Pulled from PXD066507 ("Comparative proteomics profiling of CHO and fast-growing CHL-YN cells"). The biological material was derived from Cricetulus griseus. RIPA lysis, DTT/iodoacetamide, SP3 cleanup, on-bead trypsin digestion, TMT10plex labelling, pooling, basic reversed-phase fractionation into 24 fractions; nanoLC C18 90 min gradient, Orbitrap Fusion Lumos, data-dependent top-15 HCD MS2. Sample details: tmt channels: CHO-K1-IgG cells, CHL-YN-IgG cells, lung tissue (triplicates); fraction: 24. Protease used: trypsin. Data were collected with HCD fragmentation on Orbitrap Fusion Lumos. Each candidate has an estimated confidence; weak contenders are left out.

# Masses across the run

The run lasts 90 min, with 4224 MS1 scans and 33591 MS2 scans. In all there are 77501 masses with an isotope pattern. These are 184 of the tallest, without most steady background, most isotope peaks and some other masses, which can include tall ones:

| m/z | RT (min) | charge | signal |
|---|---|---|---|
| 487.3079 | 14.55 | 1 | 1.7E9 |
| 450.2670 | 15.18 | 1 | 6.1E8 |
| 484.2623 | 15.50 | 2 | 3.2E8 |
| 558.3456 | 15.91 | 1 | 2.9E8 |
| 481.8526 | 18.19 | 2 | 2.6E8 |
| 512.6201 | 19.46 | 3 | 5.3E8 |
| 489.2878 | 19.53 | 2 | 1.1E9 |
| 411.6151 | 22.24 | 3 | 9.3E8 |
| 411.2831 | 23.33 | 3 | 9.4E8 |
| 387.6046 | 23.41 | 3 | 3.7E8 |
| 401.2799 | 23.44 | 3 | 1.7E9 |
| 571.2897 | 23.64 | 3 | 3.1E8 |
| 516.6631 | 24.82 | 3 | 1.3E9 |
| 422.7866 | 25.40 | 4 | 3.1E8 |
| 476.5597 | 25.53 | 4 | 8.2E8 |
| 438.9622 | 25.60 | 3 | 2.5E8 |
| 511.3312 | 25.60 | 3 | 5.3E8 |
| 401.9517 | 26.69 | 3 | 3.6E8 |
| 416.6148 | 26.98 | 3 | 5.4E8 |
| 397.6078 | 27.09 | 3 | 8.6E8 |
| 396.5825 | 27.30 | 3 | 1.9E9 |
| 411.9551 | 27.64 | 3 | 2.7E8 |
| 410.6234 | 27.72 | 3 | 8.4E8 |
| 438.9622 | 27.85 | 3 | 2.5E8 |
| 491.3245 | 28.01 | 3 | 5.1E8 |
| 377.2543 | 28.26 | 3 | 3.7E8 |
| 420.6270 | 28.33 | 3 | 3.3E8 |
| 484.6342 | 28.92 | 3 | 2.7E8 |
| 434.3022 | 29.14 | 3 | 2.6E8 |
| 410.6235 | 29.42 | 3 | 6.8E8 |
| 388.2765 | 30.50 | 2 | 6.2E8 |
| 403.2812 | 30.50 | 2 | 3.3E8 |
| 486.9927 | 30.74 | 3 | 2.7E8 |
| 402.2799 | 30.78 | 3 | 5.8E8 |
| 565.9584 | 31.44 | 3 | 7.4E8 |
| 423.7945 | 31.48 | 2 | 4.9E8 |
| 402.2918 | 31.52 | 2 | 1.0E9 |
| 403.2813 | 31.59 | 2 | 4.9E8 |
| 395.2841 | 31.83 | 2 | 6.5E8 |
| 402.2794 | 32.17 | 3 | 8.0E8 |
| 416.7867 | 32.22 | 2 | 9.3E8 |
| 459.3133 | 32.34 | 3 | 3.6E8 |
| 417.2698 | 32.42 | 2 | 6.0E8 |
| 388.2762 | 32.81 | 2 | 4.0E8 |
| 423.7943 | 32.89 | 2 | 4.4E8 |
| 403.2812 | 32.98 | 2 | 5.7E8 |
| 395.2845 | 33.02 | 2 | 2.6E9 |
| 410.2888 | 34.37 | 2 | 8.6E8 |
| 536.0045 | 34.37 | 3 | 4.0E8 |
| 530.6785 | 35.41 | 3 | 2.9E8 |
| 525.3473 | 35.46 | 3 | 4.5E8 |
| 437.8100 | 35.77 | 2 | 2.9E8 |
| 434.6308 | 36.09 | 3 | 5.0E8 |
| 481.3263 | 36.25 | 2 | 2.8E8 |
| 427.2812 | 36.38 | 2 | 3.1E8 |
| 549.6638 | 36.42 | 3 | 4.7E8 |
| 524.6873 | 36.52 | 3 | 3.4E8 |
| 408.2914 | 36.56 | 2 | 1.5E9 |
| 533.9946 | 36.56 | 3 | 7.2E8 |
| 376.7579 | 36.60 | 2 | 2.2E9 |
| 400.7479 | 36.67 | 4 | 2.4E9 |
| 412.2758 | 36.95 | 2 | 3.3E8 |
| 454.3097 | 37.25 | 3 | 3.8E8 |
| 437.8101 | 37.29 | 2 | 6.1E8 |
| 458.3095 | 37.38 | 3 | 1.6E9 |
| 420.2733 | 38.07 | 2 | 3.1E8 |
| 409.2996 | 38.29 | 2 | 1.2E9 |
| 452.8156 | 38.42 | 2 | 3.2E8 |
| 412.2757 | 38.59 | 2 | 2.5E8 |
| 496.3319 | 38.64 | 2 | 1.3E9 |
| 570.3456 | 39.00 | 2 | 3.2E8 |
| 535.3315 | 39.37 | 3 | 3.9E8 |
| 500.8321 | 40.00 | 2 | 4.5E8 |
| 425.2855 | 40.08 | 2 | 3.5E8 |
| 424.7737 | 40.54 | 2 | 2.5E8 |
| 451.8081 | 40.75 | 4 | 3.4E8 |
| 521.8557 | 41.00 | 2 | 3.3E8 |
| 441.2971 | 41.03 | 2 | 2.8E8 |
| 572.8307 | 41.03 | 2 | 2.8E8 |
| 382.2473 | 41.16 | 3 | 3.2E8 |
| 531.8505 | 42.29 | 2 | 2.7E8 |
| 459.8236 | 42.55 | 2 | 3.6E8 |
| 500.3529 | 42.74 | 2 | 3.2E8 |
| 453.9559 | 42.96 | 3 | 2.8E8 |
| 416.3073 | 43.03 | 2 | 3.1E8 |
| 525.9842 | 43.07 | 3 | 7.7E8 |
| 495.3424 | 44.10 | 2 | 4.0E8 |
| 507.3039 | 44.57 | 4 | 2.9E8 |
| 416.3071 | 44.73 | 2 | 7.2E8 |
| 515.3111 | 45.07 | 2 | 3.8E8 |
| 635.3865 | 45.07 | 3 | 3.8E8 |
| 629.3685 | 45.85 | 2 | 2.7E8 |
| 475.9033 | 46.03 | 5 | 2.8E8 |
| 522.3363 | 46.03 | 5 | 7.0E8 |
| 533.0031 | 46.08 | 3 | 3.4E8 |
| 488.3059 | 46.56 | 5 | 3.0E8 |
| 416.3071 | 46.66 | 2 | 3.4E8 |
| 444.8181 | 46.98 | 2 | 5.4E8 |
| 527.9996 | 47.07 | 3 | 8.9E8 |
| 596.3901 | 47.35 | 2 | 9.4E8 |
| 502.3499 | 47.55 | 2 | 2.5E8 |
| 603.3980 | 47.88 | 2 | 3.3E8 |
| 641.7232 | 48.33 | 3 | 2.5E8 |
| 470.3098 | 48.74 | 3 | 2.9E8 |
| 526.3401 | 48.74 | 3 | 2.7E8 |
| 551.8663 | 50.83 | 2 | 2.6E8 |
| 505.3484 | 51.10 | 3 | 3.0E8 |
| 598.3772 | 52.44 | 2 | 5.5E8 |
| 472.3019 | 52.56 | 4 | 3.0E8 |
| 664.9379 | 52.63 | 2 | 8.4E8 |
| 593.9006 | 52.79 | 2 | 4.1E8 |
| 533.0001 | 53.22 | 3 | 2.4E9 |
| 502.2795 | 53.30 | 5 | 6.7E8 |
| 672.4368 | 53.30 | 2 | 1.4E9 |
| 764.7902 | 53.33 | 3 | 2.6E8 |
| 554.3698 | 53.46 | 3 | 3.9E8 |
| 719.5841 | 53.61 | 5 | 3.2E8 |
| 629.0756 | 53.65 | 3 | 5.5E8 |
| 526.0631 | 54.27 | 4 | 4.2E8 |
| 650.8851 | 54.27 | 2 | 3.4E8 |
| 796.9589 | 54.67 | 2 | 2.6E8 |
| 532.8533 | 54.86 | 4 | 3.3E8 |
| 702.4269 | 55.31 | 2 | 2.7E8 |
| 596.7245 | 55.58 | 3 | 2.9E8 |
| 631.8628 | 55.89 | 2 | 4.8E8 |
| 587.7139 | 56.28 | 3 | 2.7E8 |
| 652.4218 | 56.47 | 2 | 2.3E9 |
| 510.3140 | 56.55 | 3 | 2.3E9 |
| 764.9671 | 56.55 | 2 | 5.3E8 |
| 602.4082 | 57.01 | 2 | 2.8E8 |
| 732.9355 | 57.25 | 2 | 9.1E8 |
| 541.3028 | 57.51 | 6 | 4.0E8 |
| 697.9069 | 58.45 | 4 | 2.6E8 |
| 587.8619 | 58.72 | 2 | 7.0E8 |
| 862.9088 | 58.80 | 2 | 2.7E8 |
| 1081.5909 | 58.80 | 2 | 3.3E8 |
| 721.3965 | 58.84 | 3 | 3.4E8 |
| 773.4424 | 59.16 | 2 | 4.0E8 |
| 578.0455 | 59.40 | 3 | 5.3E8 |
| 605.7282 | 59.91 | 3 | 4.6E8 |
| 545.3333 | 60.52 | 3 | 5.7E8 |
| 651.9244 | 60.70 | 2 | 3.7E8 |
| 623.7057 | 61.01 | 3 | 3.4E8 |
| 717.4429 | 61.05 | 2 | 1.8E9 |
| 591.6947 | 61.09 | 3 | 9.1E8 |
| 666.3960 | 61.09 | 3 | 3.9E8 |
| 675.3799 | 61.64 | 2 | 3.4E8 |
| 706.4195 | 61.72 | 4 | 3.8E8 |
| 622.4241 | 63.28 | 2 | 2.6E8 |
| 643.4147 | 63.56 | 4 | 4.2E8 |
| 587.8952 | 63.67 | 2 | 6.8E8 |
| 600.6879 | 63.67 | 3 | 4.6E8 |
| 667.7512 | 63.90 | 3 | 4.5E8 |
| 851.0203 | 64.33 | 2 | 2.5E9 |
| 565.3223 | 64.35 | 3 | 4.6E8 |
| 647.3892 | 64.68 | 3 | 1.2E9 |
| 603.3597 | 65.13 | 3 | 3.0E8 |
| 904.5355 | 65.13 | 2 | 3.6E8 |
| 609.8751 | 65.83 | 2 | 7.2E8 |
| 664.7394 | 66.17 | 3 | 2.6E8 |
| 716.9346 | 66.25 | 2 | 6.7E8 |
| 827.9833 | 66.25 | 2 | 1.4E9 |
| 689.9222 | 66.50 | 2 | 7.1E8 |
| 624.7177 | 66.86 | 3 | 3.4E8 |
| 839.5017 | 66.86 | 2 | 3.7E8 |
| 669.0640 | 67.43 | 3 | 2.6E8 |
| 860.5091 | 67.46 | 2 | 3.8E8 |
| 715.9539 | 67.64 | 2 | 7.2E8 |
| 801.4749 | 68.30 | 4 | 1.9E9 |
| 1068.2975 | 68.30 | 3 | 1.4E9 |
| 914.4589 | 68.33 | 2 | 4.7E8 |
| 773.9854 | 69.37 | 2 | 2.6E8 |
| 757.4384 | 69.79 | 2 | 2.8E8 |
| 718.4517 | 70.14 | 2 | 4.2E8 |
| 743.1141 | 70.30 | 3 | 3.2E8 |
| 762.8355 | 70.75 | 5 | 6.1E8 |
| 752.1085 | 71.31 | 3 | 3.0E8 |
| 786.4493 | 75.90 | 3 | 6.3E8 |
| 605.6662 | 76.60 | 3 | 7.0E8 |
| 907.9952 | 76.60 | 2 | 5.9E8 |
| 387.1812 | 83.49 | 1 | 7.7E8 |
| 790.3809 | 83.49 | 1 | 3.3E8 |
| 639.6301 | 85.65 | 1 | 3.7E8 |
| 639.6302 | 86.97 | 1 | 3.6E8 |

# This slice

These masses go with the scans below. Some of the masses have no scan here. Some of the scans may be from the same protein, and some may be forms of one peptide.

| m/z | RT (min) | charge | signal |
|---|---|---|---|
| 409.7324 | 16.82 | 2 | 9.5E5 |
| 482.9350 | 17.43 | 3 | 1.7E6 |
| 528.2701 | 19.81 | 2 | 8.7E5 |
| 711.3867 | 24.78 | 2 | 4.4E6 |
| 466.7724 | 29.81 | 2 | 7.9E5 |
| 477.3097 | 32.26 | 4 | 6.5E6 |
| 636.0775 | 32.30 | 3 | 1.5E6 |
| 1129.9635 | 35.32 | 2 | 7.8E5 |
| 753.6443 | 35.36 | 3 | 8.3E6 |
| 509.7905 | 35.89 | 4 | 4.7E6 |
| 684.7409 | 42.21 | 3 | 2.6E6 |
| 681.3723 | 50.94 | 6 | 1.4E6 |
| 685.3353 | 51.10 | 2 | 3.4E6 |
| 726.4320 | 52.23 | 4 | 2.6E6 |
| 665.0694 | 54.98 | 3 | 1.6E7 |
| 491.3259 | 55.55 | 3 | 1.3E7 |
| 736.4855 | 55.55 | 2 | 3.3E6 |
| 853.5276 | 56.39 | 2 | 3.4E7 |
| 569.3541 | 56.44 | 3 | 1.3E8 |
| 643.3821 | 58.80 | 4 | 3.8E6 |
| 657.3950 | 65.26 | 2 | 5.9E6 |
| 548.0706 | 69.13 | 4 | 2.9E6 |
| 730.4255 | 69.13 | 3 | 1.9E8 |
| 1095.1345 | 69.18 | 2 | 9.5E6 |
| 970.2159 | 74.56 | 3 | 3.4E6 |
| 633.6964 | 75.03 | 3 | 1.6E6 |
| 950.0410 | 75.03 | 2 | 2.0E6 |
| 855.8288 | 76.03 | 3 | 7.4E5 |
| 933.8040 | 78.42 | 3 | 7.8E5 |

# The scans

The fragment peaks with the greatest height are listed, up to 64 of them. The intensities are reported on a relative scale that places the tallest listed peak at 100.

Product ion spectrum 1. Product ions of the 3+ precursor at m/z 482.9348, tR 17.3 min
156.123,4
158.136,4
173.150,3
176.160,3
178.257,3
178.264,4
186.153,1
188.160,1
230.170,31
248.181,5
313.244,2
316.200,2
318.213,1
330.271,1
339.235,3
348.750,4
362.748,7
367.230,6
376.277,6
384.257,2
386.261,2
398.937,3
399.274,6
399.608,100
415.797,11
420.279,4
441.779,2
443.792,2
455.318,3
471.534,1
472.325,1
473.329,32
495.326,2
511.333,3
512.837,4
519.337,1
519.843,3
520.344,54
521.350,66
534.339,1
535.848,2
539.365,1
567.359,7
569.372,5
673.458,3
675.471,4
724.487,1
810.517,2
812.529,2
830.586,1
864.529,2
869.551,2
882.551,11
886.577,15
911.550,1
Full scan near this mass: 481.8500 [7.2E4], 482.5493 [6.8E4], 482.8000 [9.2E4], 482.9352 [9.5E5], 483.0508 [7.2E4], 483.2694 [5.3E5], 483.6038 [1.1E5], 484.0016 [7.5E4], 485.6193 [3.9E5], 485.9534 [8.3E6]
Marked peaks: none
Proposed peptide: no reliable match

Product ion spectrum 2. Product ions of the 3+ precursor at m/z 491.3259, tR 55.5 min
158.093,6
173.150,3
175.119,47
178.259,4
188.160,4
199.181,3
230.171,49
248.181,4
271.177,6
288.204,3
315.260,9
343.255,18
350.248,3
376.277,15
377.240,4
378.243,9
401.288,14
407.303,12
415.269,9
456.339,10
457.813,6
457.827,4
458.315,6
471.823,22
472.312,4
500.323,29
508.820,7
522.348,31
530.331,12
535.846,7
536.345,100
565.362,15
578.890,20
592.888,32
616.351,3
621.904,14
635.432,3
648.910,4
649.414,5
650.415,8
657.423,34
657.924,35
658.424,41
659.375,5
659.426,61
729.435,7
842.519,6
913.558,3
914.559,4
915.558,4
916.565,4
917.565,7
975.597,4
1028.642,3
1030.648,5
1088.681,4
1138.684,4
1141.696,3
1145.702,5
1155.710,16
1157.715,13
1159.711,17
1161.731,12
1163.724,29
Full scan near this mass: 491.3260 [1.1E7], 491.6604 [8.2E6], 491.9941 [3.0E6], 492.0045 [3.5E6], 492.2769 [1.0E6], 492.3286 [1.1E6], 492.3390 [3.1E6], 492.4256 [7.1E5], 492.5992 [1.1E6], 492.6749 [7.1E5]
Marked peaks: 158.093 y1-NH3; 175.119 y1; 230.171 tag ion; 271.177 y2-NH3; 288.204 y2; 315.260 a1; 343.255 b1; 401.288 y3; 407.303 b3++; 456.339 b2; 471.823 b4++; 508.820 y6++; 530.331 y4; 536.345 b5++; 565.362 y7++; 592.888 b6++; 616.351 internal-K[TMT6plex]EE; 659.375 y5; 729.435 internal-IK[TMT6plex]EE
Proposed peptide: [TMT6plex]-LIK[TMT6plex]EELIR (confidence 0.99)

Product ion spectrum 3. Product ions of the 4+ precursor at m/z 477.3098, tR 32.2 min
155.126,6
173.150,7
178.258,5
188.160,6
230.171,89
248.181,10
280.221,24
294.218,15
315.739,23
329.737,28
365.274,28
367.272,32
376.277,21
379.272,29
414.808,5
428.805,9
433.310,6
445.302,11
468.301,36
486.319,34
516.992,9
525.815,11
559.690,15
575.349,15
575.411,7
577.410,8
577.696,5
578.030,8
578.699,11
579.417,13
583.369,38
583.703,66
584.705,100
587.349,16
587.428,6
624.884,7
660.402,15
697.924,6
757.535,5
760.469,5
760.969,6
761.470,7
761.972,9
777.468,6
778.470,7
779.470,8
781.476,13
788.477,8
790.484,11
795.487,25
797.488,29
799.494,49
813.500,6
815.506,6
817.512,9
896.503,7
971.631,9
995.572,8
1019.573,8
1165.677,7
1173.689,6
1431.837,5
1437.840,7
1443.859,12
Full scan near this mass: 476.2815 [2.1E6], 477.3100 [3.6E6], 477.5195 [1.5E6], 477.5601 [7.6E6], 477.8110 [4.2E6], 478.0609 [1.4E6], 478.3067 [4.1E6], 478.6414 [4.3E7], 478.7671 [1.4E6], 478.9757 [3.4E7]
Marked peaks: 230.171 tag ion; 294.218 b1++; 329.737 b2++; 367.272 y2++; 376.277 y1; 379.272 b3++; 428.805 b4++; 468.301 y4++; 486.319 b5++; 525.815 y5++; 575.349 y6++; 587.349 b7++; 587.428 b1; 624.884 y7++; 660.402 y8++; 757.535 b3; 971.631 b5; 1173.689 b7
Proposed peptide: [TMT6plex]-K[TMT6plex]AVVDSDK[TMT6plex]K[TMT6plex] (confidence 0.99)

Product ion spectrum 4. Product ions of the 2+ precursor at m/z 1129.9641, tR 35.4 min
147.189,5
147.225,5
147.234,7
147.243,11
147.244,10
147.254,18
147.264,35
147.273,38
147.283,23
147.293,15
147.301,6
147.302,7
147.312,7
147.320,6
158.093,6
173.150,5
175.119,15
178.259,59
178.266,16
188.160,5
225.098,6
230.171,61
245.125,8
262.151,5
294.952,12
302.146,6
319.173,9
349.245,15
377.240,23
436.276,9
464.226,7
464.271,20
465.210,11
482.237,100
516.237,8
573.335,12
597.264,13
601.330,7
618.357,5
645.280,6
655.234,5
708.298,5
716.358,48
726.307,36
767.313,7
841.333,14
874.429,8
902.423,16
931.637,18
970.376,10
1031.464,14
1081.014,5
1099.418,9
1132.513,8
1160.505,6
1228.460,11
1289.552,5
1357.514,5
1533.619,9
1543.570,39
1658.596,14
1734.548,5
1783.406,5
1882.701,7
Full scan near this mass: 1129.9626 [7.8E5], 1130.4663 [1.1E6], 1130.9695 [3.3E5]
Marked peaks: 158.093 y1-NH3; 175.119 y1; 225.098 internal-SH; 230.171 tag ion; 245.125 y2-NH3; 262.151 y2; 302.146 y3-NH3; 319.173 y3; 349.245 a1; 377.240 b1; 436.276 a2; 464.226 y4-H2O; 464.271 b2; 465.210 y4-NH3; 482.237 y4; 573.335 a3; 597.264 y5; 601.330 b3; 645.280 b9++; 708.298 y6-H2O; 716.358 b4; 726.307 y6; 767.313 b11++; 841.333 y7; 874.429 a6; 902.423 b6; 970.376 y8; 1031.464 b7; 1099.418 y9; 1132.513 a8; 1160.505 b8; 1228.460 y10; 1289.552 b9; 1357.514 y11; 1533.619 b11; 1543.570 y13; 1658.596 y14; 1882.701 y16
Proposed peptide: [TMT6plex]-FSHDGEEEEEDEDYGSR (confidence 0.99)

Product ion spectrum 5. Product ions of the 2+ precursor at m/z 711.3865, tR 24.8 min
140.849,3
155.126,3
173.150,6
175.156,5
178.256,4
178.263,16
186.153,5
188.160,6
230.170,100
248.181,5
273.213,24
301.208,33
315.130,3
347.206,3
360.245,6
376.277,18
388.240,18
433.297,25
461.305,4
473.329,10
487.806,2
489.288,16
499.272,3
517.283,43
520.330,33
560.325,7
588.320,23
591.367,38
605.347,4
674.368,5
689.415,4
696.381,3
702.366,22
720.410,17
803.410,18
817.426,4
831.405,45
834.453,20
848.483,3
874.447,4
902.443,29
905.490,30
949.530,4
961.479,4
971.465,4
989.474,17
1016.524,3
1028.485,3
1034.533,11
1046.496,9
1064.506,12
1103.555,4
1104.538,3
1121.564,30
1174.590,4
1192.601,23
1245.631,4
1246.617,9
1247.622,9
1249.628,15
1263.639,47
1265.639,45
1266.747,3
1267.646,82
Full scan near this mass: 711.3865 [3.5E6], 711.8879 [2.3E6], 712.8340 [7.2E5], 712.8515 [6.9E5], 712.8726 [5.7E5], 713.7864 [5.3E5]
Marked peaks: 230.170 tag ion; 273.213 a1; 301.208 b1; 315.130 internal-EAN; 360.245 a2; 376.277 y1; 388.240 b2; 433.297 y2; 489.288 a3; 499.272 b3-H2O; 517.283 b3; 520.330 y3; 560.325 a4; 588.320 b4; 591.367 y4; 674.368 a5; 702.366 b5; 720.410 y5; 803.410 a6; 817.426 y6-NH3; 831.405 b6; 834.453 y6; 874.447 a7; 902.443 b7; 905.490 y7; 961.479 a8; 971.465 b8-H2O; 989.474 b8; 1016.524 y8-H2O; 1028.485 b9-H2O; 1034.533 y8; 1046.496 b9; 1103.555 y9-H2O; 1104.538 y9-NH3; 1121.564 y9
Proposed peptide: [TMT6plex]-ASEANEASGK[TMT6plex] (confidence 0.99)

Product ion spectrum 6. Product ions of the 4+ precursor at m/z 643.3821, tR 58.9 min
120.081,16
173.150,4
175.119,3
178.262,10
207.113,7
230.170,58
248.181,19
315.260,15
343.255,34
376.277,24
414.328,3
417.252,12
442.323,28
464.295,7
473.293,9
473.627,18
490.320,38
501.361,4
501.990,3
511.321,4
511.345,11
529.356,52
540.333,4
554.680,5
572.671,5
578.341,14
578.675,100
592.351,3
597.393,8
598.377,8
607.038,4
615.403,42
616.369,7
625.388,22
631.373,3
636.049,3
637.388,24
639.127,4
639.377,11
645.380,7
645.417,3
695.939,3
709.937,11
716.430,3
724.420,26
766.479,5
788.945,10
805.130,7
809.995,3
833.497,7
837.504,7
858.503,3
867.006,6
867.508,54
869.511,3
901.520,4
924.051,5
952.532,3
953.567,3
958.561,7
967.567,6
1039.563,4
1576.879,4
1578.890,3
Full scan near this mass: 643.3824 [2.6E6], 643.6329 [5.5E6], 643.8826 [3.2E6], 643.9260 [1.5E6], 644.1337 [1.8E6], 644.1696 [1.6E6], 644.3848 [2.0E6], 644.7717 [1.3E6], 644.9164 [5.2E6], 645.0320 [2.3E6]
Marked peaks: 120.081 immonium F; 230.170 tag ion; 376.277 y1; 417.252 b3++; 473.293 y2-NH3; 473.627 b6+++; 490.320 y2; 511.321 b7+++; 540.333 b8+++; 578.675 b9+++; 616.369 b10+++; 637.388 y3; 639.127 p-NH3++++; 645.380 b11+++; 645.417 b5++; 709.937 b6++; 724.420 y4; 766.479 b7++; 809.995 b8++; 833.497 b3; 837.504 y5; 858.503 b9-H2O++; 867.508 b9++; 869.511 y11++; 924.051 b10++; 952.532 y6; 958.561 b11-H2O++; 967.567 b11++; 1039.563 y7
Proposed peptide: [TMT6plex]-K[TMT6plex]MDK[TMT6plex]VELSDLSFNK[TMT6plex] (confidence 0.99)

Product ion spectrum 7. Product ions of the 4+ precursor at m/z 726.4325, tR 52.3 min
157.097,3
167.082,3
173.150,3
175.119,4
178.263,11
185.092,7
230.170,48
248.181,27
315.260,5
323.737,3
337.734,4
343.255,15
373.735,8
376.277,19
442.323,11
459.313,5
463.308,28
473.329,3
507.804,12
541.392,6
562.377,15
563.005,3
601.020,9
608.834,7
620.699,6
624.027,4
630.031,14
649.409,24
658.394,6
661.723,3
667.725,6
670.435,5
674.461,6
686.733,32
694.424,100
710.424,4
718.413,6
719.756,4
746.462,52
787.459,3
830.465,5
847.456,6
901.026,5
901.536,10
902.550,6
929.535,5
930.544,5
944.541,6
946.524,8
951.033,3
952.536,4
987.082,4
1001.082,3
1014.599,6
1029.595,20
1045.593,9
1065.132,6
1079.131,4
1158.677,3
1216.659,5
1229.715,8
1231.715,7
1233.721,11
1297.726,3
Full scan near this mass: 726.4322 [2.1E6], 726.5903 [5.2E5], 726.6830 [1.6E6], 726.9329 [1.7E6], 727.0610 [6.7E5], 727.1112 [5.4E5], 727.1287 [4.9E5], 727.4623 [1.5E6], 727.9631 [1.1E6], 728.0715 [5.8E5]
Marked peaks: 157.097 internal-GV; 167.082 internal-PS-H2O; 185.092 internal-PS; 230.170 tag ion; 337.734 b2++; 373.735 y5++; 376.277 y1; 463.308 y2; 507.804 b5++; 562.377 y3; 563.005 b9+++; 601.020 b10+++; 608.834 b7++; 630.031 b11+++; 649.409 y4; 667.725 b12+++; 674.461 b2; 686.733 b13+++; 719.756 b14+++; 746.462 y5; 787.459 b8++; 901.026 b10++; 901.536 y13++; 902.550 y7; 944.541 b11++; 1001.082 b12++; 1014.599 b5; 1029.595 b13++; 1079.131 b14++; 1216.659 b7
Proposed peptide: [TMT6plex]-SK[TMT6plex]PQDSDK[TMT6plex]LNSLGVPSVSK[TMT6plex] (confidence 0.99)
Probable co-eluting peptide: [TMT6plex]-LVVEC[Carbamidomethyl]VM[Oxidation]K[TMT6plex] [z=2] - 442.323 b2; 541.392 b3; 670.435 b4; 830.465 b5; 929.535 b6

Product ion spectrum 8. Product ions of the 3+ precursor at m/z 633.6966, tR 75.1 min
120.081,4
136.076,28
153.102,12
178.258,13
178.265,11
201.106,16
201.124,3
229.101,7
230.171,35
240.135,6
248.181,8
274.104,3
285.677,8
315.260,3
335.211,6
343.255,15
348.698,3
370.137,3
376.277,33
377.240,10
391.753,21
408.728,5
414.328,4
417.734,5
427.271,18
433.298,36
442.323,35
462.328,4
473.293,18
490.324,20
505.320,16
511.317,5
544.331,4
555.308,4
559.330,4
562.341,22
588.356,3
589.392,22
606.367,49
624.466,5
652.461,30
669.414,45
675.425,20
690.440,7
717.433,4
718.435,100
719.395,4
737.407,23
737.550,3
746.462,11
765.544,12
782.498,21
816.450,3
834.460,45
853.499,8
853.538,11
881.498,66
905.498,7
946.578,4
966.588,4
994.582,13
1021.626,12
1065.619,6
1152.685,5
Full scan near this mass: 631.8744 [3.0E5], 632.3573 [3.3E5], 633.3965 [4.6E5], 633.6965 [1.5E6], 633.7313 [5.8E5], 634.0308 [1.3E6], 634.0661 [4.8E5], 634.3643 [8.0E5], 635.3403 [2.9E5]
Marked peaks: 120.081 immonium F; 136.076 immonium Y; 201.106 internal-PM-CO; 229.101 internal-PM; 230.171 tag ion; 376.277 y1; 377.240 b1; 408.728 y5-H2O++; 417.734 y5++; 462.328 a2; 490.324 b2; 505.320 y2; 588.356 y3-H2O; 589.392 b3; 606.367 y3; 690.440 a4; 718.435 b4; 719.395 y4-H2O; 737.407 y4; 816.450 y5-H2O; 834.460 y5; 853.499 a5; 881.498 b5; 905.498 y6; 966.588 a6; 994.582 b6; 1065.619 b7
Proposed peptide: [TMT6plex]-FLVEYIAPMTEK[TMT6plex] (confidence 0.99)
Probable co-eluting peptide: [TMT6plex]-SGVPVLAVSLALEGK[TMT6plex] [z=3] - 433.298 y2; 473.293 b3; 562.341 y3; 669.414 b5; 675.425 y4; 746.462 y5; 782.498 b6; 853.538 b7; 946.578 y7

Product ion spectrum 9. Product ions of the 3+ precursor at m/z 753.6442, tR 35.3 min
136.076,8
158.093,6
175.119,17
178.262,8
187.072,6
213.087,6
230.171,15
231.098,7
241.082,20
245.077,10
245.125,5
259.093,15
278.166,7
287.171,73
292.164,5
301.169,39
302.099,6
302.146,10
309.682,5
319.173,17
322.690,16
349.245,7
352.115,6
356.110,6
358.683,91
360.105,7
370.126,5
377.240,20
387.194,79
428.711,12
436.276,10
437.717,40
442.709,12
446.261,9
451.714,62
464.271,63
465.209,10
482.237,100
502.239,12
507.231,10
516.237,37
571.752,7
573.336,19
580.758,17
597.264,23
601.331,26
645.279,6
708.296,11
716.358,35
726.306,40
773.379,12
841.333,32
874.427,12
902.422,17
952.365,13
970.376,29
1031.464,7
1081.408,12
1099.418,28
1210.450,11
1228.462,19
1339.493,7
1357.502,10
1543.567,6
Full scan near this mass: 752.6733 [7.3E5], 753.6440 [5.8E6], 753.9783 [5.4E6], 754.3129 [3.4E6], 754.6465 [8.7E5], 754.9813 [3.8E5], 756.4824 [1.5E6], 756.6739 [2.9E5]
Same neutral mass as scan 4, at another charge and at about the same time. Recurring here: scan 4's y5, y6, y7, y8, y9, y10, y11 and y13.
Marked peaks: 136.076 immonium Y; 158.093 y1-NH3; 175.119 y1; 187.072 internal-GE; 230.171 tag ion; 231.098 internal-EE-CO; 241.082 internal-EE-H2O; 245.077 internal-ED; 245.125 y2-NH3; 259.093 internal-EE; 292.164 b3-H2O++; 301.169 b3++; 302.099 internal-DGE; 302.146 y3-NH3; 319.173 y3; 349.245 a1; 358.683 b4++; 360.105 internal-DED; 377.240 b1; 387.194 b5++; 436.276 a2; 442.709 b6-H2O++; 446.261 b2-H2O; 451.714 b6++; 464.271 b2; 465.209 y4-NH3; 482.237 y4; 507.231 b7-H2O++; 516.237 b7++; 571.752 b8-H2O++; 573.336 a3; 580.758 b8++; 597.264 y5; 601.331 b3; 645.279 b9++; 708.296 y6-H2O; 716.358 b4; 726.306 y6; 773.379 b5; 841.333 y7; 874.427 a6; 902.422 b6; 952.365 y8-H2O; 970.376 y8; 1031.464 b7; 1081.408 y9-H2O; 1099.418 y9; 1210.450 y10-H2O; 1228.462 y10; 1339.493 y11-H2O; 1357.502 y11; 1543.567 y13
Proposed peptide: [TMT6plex]-FSHDGEEEEEDEDYGSR (confidence 0.99)

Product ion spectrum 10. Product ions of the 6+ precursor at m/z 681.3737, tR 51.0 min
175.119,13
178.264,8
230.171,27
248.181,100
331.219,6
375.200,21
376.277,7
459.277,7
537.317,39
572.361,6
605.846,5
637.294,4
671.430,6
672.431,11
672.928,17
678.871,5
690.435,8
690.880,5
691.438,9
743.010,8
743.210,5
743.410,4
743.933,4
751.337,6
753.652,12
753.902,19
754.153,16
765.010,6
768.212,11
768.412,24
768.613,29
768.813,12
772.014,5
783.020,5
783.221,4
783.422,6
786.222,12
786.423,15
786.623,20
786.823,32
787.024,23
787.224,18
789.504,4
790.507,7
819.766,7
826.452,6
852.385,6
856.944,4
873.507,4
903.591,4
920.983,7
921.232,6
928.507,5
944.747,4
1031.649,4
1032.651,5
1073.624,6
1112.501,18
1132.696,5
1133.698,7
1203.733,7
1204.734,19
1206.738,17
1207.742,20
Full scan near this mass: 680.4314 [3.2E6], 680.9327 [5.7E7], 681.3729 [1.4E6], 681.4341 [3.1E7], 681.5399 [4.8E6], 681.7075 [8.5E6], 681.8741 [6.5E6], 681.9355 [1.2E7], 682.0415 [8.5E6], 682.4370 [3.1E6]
Marked peaks: none
Proposed peptide: unknown

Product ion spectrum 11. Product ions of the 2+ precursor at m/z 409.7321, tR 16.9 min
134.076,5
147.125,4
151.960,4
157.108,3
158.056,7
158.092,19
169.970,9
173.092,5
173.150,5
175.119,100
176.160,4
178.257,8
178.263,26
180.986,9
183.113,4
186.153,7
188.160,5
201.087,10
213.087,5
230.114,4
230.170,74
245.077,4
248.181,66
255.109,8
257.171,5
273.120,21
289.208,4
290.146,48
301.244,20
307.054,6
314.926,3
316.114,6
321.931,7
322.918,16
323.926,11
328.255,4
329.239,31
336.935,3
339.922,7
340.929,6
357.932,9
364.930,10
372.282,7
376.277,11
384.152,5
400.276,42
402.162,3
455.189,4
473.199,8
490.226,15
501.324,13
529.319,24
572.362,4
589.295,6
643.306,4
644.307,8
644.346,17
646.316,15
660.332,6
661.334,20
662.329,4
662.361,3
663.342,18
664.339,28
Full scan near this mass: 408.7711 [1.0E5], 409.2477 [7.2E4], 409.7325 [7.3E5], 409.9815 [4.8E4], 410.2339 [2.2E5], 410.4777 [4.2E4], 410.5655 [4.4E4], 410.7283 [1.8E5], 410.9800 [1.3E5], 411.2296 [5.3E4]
Marked peaks: none
Proposed peptide: unidentified

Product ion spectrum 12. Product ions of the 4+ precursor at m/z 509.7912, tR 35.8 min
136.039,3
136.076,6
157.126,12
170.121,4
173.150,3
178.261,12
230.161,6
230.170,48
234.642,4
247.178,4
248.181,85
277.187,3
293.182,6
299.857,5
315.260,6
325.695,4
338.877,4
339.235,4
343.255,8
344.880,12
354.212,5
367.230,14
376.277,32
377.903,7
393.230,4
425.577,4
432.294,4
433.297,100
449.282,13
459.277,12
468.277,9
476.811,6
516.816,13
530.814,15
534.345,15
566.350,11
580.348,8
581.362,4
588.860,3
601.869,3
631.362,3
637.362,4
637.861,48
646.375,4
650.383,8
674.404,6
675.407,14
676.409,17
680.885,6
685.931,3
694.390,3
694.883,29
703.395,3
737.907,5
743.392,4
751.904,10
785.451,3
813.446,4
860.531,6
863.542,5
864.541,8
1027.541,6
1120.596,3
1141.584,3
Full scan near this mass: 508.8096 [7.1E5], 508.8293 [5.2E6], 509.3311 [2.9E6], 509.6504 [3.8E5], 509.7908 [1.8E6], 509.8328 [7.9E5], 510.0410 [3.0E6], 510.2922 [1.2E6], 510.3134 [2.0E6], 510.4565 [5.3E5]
Marked peaks: none
Proposed peptide: none found

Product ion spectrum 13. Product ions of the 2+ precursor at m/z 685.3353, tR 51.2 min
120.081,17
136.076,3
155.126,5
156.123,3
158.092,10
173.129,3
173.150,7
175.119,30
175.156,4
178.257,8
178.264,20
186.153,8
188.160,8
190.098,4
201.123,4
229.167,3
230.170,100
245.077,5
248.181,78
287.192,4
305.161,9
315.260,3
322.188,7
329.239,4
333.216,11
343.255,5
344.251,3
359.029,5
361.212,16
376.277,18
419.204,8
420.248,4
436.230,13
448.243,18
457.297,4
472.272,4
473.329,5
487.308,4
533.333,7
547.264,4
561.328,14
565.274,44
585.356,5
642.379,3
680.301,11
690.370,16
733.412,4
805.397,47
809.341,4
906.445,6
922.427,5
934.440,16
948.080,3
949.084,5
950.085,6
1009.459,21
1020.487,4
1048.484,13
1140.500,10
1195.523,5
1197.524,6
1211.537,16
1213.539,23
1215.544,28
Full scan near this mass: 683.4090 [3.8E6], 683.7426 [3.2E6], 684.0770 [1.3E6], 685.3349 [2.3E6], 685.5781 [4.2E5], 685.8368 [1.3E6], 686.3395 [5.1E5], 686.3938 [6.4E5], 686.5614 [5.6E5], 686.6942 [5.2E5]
Marked peaks: 120.081 immonium F; 158.092 y1-NH3; 173.129 internal-SI-CO; 175.119 y1; 201.123 internal-SI; 230.170 tag ion; 245.077 internal-ED; 305.161 y2-NH3; 322.188 y2; 333.216 a1; 361.212 b1; 419.204 y3-NH3; 420.248 a2; 436.230 y3; 448.243 b2; 533.333 a3; 547.264 y4-H2O; 561.328 b3; 565.274 y4; 680.301 y5; 690.370 b4; 805.397 b5; 809.341 y6; 906.445 a6; 922.427 y7; 934.440 b6; 1009.459 y8; 1020.487 a7; 1048.484 b7
Proposed peptide: [TMT6plex]-MSIEDENFR (confidence 0.99)

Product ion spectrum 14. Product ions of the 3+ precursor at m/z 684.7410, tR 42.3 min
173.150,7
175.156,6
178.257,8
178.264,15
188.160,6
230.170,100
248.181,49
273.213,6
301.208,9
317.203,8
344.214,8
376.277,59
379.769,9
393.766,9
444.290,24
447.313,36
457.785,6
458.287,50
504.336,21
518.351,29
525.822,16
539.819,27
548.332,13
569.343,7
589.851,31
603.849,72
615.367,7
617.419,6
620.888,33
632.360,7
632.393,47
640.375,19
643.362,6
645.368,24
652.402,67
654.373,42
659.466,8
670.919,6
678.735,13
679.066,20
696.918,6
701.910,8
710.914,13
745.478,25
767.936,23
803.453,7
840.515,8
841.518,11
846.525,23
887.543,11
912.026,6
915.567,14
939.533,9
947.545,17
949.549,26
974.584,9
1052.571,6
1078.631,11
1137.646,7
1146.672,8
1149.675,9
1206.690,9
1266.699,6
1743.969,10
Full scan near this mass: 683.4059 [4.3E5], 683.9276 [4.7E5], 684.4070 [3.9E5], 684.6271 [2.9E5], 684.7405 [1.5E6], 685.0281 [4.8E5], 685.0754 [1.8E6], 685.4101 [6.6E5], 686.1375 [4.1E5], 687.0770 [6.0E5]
Marked peaks: 230.170 tag ion; 273.213 a1; 301.208 b1; 376.277 y1; 393.766 b3++; 447.313 y2; 458.287 b4++; 518.351 y3; 539.819 b5++; 603.849 b6++; 615.367 y4-NH3; 632.393 y4; 645.368 b7-H2O++; 654.373 b7++; 678.735 p-H2O+++; 679.066 p-NH3+++; 701.910 b8-H2O++; 710.914 b8++; 745.478 y5; 767.936 b9++; 803.453 b10++; 846.525 y6; 915.567 b4; 974.584 y7; 1078.631 b5; 1137.646 y8; 1206.690 b6; 1266.699 y9
Proposed peptide: [TMT6plex]-AK[TMT6plex]QEYQTLNAAK[TMT6plex] (confidence 0.99)

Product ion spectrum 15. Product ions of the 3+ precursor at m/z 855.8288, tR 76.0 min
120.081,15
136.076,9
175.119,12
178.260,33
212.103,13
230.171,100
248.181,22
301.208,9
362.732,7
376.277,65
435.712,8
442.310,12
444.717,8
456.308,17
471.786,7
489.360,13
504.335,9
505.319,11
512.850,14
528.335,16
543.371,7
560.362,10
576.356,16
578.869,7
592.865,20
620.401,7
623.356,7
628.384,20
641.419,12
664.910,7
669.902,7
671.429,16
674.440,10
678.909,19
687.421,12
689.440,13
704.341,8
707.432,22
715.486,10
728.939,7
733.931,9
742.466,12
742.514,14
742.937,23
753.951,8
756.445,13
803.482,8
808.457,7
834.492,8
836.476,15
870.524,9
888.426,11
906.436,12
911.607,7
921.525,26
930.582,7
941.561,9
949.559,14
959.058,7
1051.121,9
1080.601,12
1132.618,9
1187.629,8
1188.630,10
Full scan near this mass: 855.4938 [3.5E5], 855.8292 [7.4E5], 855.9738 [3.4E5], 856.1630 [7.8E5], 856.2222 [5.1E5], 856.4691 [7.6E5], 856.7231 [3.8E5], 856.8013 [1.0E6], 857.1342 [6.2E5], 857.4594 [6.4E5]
Marked peaks: 120.081 immonium F; 136.076 immonium Y; 230.171 tag ion; 376.277 y1; 504.335 y2; 543.371 b3; 671.429 b4; 674.440 y4; 803.482 y5; 834.492 b5; 921.525 b6; 1132.618 b8
Proposed peptide: [TMT6plex]-TIVQYSPNLIFSGIEGIQK[TMT6plex] (confidence 0.99)
Probable co-eluting peptide: [TMT6plex]-AGK[TMT6plex]PVIC[Carbamidomethyl]ATQMLESMIK[TMT6plex] [z=3] - 489.360 y2; 620.401 y3; 707.432 y4; 715.486 b3; 836.476 y5; 911.607 b5; 949.559 y6; 1080.601 y7

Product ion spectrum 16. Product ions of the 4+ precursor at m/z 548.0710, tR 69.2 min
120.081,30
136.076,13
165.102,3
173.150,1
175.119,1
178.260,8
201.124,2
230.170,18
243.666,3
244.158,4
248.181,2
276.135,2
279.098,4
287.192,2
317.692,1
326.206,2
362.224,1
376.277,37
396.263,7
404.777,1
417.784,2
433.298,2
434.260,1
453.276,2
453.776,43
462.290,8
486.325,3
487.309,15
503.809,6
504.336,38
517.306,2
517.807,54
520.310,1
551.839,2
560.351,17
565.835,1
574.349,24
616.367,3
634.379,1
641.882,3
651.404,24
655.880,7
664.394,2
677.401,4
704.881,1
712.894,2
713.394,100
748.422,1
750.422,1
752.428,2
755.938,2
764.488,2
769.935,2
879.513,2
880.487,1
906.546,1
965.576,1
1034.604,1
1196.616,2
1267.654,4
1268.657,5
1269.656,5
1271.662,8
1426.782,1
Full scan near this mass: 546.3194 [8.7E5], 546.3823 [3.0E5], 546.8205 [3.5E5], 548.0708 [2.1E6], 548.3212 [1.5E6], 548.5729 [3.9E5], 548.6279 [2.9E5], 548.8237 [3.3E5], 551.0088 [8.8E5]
Marked peaks: 120.081 immonium F; 136.076 immonium Y; 230.170 tag ion; 244.158 y2-NH3++; 276.135 internal-FQ; 279.098 internal-YD; 287.192 b1; 317.692 y3-NH3++; 326.206 y3++; 376.277 y1; 396.263 b3++; 434.260 b2; 453.776 b4++; 486.325 y2-H2O; 487.309 y2-NH3; 504.336 y2; 517.807 b5++; 565.835 b6-NH3++; 574.349 b6++; 634.379 y3-NH3; 651.404 y3; 655.880 b7++; 704.881 b8-NH3++; 713.394 b8++; 748.422 internal-FK[TMT6plex]DQ; 764.488 y4; 769.935 b9++; 879.513 y5; 906.546 b4; 1034.604 b5
Proposed peptide: [TMT6plex]-GFK[TMT6plex]DQIYDIFQK[TMT6plex] (confidence 0.99)

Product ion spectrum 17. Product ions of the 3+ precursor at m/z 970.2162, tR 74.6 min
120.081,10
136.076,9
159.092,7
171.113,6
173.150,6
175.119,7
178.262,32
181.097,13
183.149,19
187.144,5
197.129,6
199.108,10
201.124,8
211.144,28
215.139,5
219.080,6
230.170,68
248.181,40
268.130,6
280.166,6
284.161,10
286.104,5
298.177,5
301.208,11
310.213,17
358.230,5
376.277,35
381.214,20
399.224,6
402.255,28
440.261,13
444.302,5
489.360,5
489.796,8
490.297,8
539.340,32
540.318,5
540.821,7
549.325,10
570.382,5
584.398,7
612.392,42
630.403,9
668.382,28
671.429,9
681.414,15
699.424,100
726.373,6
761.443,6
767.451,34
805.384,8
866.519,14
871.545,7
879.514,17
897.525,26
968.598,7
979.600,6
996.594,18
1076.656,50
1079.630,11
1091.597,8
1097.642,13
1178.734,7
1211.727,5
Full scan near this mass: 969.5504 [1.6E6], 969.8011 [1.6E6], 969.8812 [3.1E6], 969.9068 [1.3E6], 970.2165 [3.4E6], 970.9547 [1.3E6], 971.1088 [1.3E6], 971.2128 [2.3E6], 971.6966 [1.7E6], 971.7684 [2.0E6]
Marked peaks: 136.076 immonium Y; 171.113 internal-TP-CO; 181.097 internal-TP-H2O; 183.149 internal-PL-CO; 187.144 internal-TL-CO; 197.129 internal-VP; 199.108 internal-TP; 201.124 internal-LS; 211.144 internal-PL; 215.139 internal-TL; 219.080 internal-SM; 230.170 tag ion; 280.166 internal-PLS-H2O; 298.177 internal-PLS; 301.208 b1; 310.213 internal-VPL; 376.277 y1; 399.224 internal-TPLS; 402.255 b2; 539.340 y2; 584.398 a4; 612.392 b4; 668.382 y3; 671.429 a5; 681.414 b5-H2O; 699.424 b5; 767.451 y4; 866.519 y5; 879.514 b7-H2O; 897.525 b7; 968.598 a8; 979.600 y6; 996.594 b8; 1076.656 y7; 1079.630 b9-H2O; 1097.642 b9
Proposed peptide: [TMT6plex]-ATPLSPTVTLSMSTDVPLVVEYK[TMT6plex] selected as M+2 (confidence 0.99)

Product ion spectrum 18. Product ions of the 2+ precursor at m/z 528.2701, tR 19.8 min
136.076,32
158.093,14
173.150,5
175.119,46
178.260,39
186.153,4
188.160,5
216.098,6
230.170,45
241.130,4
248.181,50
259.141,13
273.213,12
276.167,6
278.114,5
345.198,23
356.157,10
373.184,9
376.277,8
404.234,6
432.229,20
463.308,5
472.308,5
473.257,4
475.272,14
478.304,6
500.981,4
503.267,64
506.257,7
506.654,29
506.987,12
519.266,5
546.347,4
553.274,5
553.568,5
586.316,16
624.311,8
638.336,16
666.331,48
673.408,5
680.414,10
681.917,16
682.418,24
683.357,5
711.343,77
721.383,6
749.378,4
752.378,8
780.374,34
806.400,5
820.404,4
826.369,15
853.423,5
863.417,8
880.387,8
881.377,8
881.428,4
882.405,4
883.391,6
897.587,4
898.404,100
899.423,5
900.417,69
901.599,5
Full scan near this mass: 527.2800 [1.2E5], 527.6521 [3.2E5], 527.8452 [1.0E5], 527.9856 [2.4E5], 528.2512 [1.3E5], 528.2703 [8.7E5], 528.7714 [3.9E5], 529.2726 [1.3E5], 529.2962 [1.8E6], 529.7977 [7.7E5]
Marked peaks: 136.076 immonium Y; 158.093 y1-NH3; 175.119 y1; 216.098 internal-NT; 230.170 tag ion; 259.141 y2-NH3; 276.167 y2; 278.114 internal-YN; 345.198 b1; 373.184 y3-NH3; 404.234 a2; 432.229 b2; 475.272 a3; 503.267 b3; 519.266 p-H2O++; 553.274 y4; 624.311 y5; 638.336 a4; 666.331 b4; 711.343 y6; 752.378 a5; 780.374 b5; 853.423 a6; 863.417 b6-H2O; 881.428 b6
Proposed peptide: [TMT6plex]-DSAYNTR (confidence 0.99)

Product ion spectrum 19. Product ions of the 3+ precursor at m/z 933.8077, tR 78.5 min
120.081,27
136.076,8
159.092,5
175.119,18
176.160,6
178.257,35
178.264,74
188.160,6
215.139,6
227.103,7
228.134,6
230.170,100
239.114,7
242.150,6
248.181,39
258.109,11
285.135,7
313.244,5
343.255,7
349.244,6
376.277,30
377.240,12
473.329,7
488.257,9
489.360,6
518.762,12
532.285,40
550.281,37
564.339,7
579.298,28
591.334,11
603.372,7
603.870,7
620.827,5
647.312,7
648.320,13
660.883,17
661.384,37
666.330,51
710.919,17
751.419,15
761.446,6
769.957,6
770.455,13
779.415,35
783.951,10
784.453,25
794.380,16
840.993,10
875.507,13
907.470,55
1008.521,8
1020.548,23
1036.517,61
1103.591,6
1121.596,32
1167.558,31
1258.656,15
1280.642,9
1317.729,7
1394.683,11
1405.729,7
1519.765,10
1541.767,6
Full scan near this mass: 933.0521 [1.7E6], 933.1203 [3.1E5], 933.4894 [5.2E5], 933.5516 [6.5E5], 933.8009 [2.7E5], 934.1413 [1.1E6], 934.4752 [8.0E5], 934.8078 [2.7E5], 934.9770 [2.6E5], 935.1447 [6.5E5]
Marked peaks: 120.081 immonium F; 175.119 y1; 215.139 internal-TI; 228.134 internal-IN; 230.170 tag ion; 239.114 internal-HT; 242.150 internal-LQ; 258.109 internal-QE; 285.135 internal-FH; 349.244 a1; 377.240 b1; 532.285 y4; 579.298 b3; 620.827 y10-H2O++; 647.312 y5; 648.320 b4-H2O; 666.330 b4; 751.419 a5; 779.415 b5; 794.380 y6; 907.470 b6; 1008.521 a7; 1020.548 y8; 1036.517 b7; 1103.591 y9-H2O; 1121.596 y9; 1167.558 b8; 1258.656 y10; 1280.642 b9; 1394.683 b10; 1405.729 y11; 1519.765 y12
Proposed peptide: [TMT6plex]-FSDSLQEMINFHTILFDQTQR (confidence 0.99)

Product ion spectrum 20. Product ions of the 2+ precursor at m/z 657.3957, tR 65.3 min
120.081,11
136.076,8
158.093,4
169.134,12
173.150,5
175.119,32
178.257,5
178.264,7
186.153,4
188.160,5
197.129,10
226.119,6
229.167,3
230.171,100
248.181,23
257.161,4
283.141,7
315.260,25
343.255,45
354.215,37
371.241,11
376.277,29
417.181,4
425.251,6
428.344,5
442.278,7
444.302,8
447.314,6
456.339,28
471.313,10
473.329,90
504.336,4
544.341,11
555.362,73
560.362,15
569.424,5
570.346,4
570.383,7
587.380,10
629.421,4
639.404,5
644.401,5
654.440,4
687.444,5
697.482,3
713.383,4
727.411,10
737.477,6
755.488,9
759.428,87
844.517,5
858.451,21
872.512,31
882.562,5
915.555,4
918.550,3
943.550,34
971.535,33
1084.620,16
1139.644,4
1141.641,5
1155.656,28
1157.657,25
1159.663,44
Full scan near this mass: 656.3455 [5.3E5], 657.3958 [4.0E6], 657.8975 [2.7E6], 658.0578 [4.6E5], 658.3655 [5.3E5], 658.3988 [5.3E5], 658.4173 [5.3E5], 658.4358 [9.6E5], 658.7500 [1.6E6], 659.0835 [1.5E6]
Marked peaks: 158.093 y1-NH3; 169.134 internal-PV-CO; 175.119 y1; 197.129 internal-PV; 230.171 tag ion; 257.161 y2-NH3; 315.260 a1; 343.255 b1; 354.215 y3-NH3; 371.241 y3; 417.181 internal-LMGD; 425.251 y4-NH3; 428.344 a2; 442.278 y4; 456.339 b2; 555.362 y5; 587.380 b3; 644.401 b4; 727.411 y7; 759.428 b5; 844.517 a6; 858.451 y8; 872.512 b6; 915.555 a7; 943.550 b7; 971.535 y9
Proposed peptide: [TMT6plex]-LLMGDLAPVR (confidence 0.99)

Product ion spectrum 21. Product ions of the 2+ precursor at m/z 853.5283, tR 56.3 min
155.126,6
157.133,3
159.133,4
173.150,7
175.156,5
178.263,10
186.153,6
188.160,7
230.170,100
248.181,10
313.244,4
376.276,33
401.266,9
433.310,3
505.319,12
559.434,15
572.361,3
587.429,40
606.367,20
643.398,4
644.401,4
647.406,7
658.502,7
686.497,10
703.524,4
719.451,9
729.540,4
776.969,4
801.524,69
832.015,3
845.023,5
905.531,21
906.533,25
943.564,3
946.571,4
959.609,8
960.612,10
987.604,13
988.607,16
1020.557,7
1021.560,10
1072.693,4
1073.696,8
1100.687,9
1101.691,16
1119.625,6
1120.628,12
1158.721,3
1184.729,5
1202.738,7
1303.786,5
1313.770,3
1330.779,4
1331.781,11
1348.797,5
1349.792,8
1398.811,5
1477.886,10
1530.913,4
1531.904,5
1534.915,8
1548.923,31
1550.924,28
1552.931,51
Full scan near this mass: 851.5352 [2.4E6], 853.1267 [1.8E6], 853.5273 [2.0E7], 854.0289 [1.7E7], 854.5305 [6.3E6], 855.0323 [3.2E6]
Marked peaks: 230.170 tag ion; 376.276 y1; 505.319 y2; 559.434 a1; 587.429 b1; 606.367 y3; 658.502 a2; 686.497 b2; 719.451 y4; 801.524 b3; 905.531 y5; 959.609 a4; 960.612 a4 M+1; 987.604 b4; 988.607 b4 M+1; 1020.557 y6; 1072.693 a5; 1100.687 b5; 1119.625 y7; 1330.779 b7
Proposed peptide: [TMT6plex]-K[TMT6plex]VDWLTEK[TMT6plex] (confidence 0.99)

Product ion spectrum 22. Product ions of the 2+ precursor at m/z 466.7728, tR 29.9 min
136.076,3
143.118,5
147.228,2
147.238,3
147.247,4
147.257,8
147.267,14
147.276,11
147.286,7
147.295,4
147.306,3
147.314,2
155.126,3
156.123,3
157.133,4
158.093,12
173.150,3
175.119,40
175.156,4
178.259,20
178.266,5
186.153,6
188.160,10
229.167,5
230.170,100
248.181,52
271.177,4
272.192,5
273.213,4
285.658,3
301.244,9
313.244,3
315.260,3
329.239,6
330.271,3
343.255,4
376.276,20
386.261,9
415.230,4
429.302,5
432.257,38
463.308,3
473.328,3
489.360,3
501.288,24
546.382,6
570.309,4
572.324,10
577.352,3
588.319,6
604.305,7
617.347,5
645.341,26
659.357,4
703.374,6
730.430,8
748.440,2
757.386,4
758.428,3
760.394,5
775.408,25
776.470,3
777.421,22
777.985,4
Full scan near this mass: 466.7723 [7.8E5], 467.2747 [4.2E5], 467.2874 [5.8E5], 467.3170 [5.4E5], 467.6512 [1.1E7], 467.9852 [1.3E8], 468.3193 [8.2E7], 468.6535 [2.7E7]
Marked peaks: 158.093 y1-NH3; 175.119 y1; 230.170 tag ion; 271.177 y2-NH3; 301.244 a1; 329.239 b1; 386.261 b2; 415.230 y4-NH3; 432.257 y4; 501.288 b3; 570.309 b4-H2O; 588.319 b4; 604.305 y6; 617.347 a5; 645.341 b5; 730.430 a6; 758.428 b6
Proposed peptide: [TMT6plex]-VGDSGLR (confidence 0.99)

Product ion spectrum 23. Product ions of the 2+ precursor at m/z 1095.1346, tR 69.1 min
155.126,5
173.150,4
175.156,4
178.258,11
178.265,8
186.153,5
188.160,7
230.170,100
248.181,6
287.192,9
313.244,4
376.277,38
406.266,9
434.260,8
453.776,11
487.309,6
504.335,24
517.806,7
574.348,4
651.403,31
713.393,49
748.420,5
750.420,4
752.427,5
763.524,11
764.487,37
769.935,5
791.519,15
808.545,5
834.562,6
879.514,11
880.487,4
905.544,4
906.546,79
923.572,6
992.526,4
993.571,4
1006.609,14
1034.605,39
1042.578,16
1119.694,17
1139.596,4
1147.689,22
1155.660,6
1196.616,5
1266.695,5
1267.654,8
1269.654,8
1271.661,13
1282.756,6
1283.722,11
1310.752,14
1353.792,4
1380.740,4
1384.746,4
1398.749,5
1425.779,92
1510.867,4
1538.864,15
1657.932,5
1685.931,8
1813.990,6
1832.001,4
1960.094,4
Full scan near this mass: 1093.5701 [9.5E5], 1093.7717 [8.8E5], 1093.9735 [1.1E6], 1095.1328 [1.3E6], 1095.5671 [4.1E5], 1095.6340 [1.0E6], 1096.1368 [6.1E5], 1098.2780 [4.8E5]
Same neutral mass as scan 16, in a different charge state and at about the same time. The peaks in common include scan 16's b6++, b8++, b9++, y1, y2, y3, y4 and y5.
Marked peaks: 230.170 tag ion; 287.192 b1; 376.277 y1; 406.266 a2; 434.260 b2; 487.309 y2-NH3; 504.335 y2; 574.348 b6++; 651.403 y3; 713.393 b8++; 748.420 internal-FK[TMT6plex]DQ; 763.524 a3; 764.487 y4; 769.935 b9++; 791.519 b3; 879.514 y5; 906.546 b4; 1006.609 a5; 1034.605 b5; 1042.578 y6; 1119.694 a6; 1147.689 b6; 1155.660 y7; 1266.695 y8-NH3; 1282.756 a7; 1283.722 y8; 1310.752 b7; 1380.740 y9-H2O; 1398.749 y9; 1425.779 b8; 1510.867 a9; 1538.864 b9; 1657.932 a10; 1685.931 b10; 1813.990 b11
Proposed peptide: [TMT6plex]-GFK[TMT6plex]DQIYDIFQK[TMT6plex] (confidence 0.99)

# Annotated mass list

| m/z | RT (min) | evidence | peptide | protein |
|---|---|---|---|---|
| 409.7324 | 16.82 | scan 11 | unassigned | - |
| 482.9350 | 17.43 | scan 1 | unassigned | - |
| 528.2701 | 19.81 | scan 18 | [TMT6plex]-DSAYNTR | Integrin alpha-1 (G3HDZ7) |
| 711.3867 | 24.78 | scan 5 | [TMT6plex]-ASEANEASGK[TMT6plex] | Bdh1 |
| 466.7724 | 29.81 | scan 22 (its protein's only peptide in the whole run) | [TMT6plex]-VGDSGLR | Clec14a (rests on one peptide) |
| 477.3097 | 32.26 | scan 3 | [TMT6plex]-K[TMT6plex]AVVDSDK[TMT6plex]K[TMT6plex] | Probable ATP-dependent RNA helicase DDX46 (G3H160) |
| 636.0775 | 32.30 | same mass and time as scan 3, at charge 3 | [TMT6plex]-K[TMT6plex]AVVDSDK[TMT6plex]K[TMT6plex] | Probable ATP-dependent RNA helicase DDX46 (G3H160) |
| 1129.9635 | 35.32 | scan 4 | [TMT6plex]-FSHDGEEEEEDEDYGSR | Zc3h14 |
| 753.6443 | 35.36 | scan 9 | [TMT6plex]-FSHDGEEEEEDEDYGSR | Zc3h14 |
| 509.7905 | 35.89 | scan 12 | unassigned | - |
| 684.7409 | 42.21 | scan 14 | [TMT6plex]-AK[TMT6plex]QEYQTLNAAK[TMT6plex] | Mrps27 |
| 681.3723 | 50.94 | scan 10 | unassigned | - |
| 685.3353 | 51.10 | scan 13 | [TMT6plex]-MSIEDENFR | Zc3h14 |
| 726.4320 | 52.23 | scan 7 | [TMT6plex]-SK[TMT6plex]PQDSDK[TMT6plex]LNSLGVPSVSK[TMT6plex] | Probable ATP-dependent RNA helicase DDX46 (G3H160) |
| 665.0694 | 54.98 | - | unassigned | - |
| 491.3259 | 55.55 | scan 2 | [TMT6plex]-LIK[TMT6plex]EELIR | Probable ATP-dependent RNA helicase DDX46 (G3H160) |
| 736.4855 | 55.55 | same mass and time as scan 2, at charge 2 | [TMT6plex]-LIK[TMT6plex]EELIR | Probable ATP-dependent RNA helicase DDX46 (G3H160) |
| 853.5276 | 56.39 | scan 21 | [TMT6plex]-K[TMT6plex]VDWLTEK[TMT6plex] | RNA helicase (A0A8C2LSK1) |
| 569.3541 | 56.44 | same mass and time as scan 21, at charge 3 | [TMT6plex]-K[TMT6plex]VDWLTEK[TMT6plex] | RNA helicase (A0A8C2LSK1) |
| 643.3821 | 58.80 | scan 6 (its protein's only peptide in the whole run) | [TMT6plex]-K[TMT6plex]MDK[TMT6plex]VELSDLSFNK[TMT6plex] | B2M (rests on one peptide) |
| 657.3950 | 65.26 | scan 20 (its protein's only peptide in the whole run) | [TMT6plex]-LLMGDLAPVR | Abcf3 (rests on one peptide) |
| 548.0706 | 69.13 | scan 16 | [TMT6plex]-GFK[TMT6plex]DQIYDIFQK[TMT6plex] | RNA helicase (A0A8C2LSK1) |
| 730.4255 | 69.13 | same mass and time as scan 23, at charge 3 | [TMT6plex]-GFK[TMT6plex]DQIYDIFQK[TMT6plex] | RNA helicase (A0A8C2LSK1) |
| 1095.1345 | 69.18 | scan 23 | [TMT6plex]-GFK[TMT6plex]DQIYDIFQK[TMT6plex] | RNA helicase (A0A8C2LSK1) |
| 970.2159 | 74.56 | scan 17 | [TMT6plex]-ATPLSPTVTLSMSTDVPLVVEYK[TMT6plex] selected as M+2 | PCNA |
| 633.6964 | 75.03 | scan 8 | [TMT6plex]-FLVEYIAPMTEK[TMT6plex] | Plod1 |
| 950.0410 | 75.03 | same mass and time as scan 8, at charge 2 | [TMT6plex]-FLVEYIAPMTEK[TMT6plex] | Plod1 |
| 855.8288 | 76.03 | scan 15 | [TMT6plex]-TIVQYSPNLIFSGIEGIQK[TMT6plex] | Integrin alpha-1 (G3HDZ7) |
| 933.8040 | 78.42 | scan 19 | [TMT6plex]-FSDSLQEMINFHTILFDQTQR | Arf-GAP with coiled-coil, ANK repeat and PH domain-containing protein (G3GSJ5) |

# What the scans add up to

- Scans 2, 3 and 7: 3 peptides of Probable ATP-dependent RNA helicase DDX46 (I79_003884, G3H160). These scans cover residues 63-81, 413-421 and 1149-1156 of its 1172 residues.
- Scans 4, 9 and 13: 2 peptides of Zinc finger CCCH domain-containing protein 14 (Zc3h14, A0A8C2M7M1). These scans cover residues 284-292 and 308-324 of its 736 residues.
- Scans 15 and 18: 2 peptides of Integrin alpha-1 (I79_008766, G3HDZ7). These scans cover residues 787-812 of its 1854 residues.
- Scans 16, 21 and 23: 2 peptides of RNA helicase (LOC100769812, A0A8C2LSK1). These scans cover residues 191-202 and 284-291 of its 406 residues.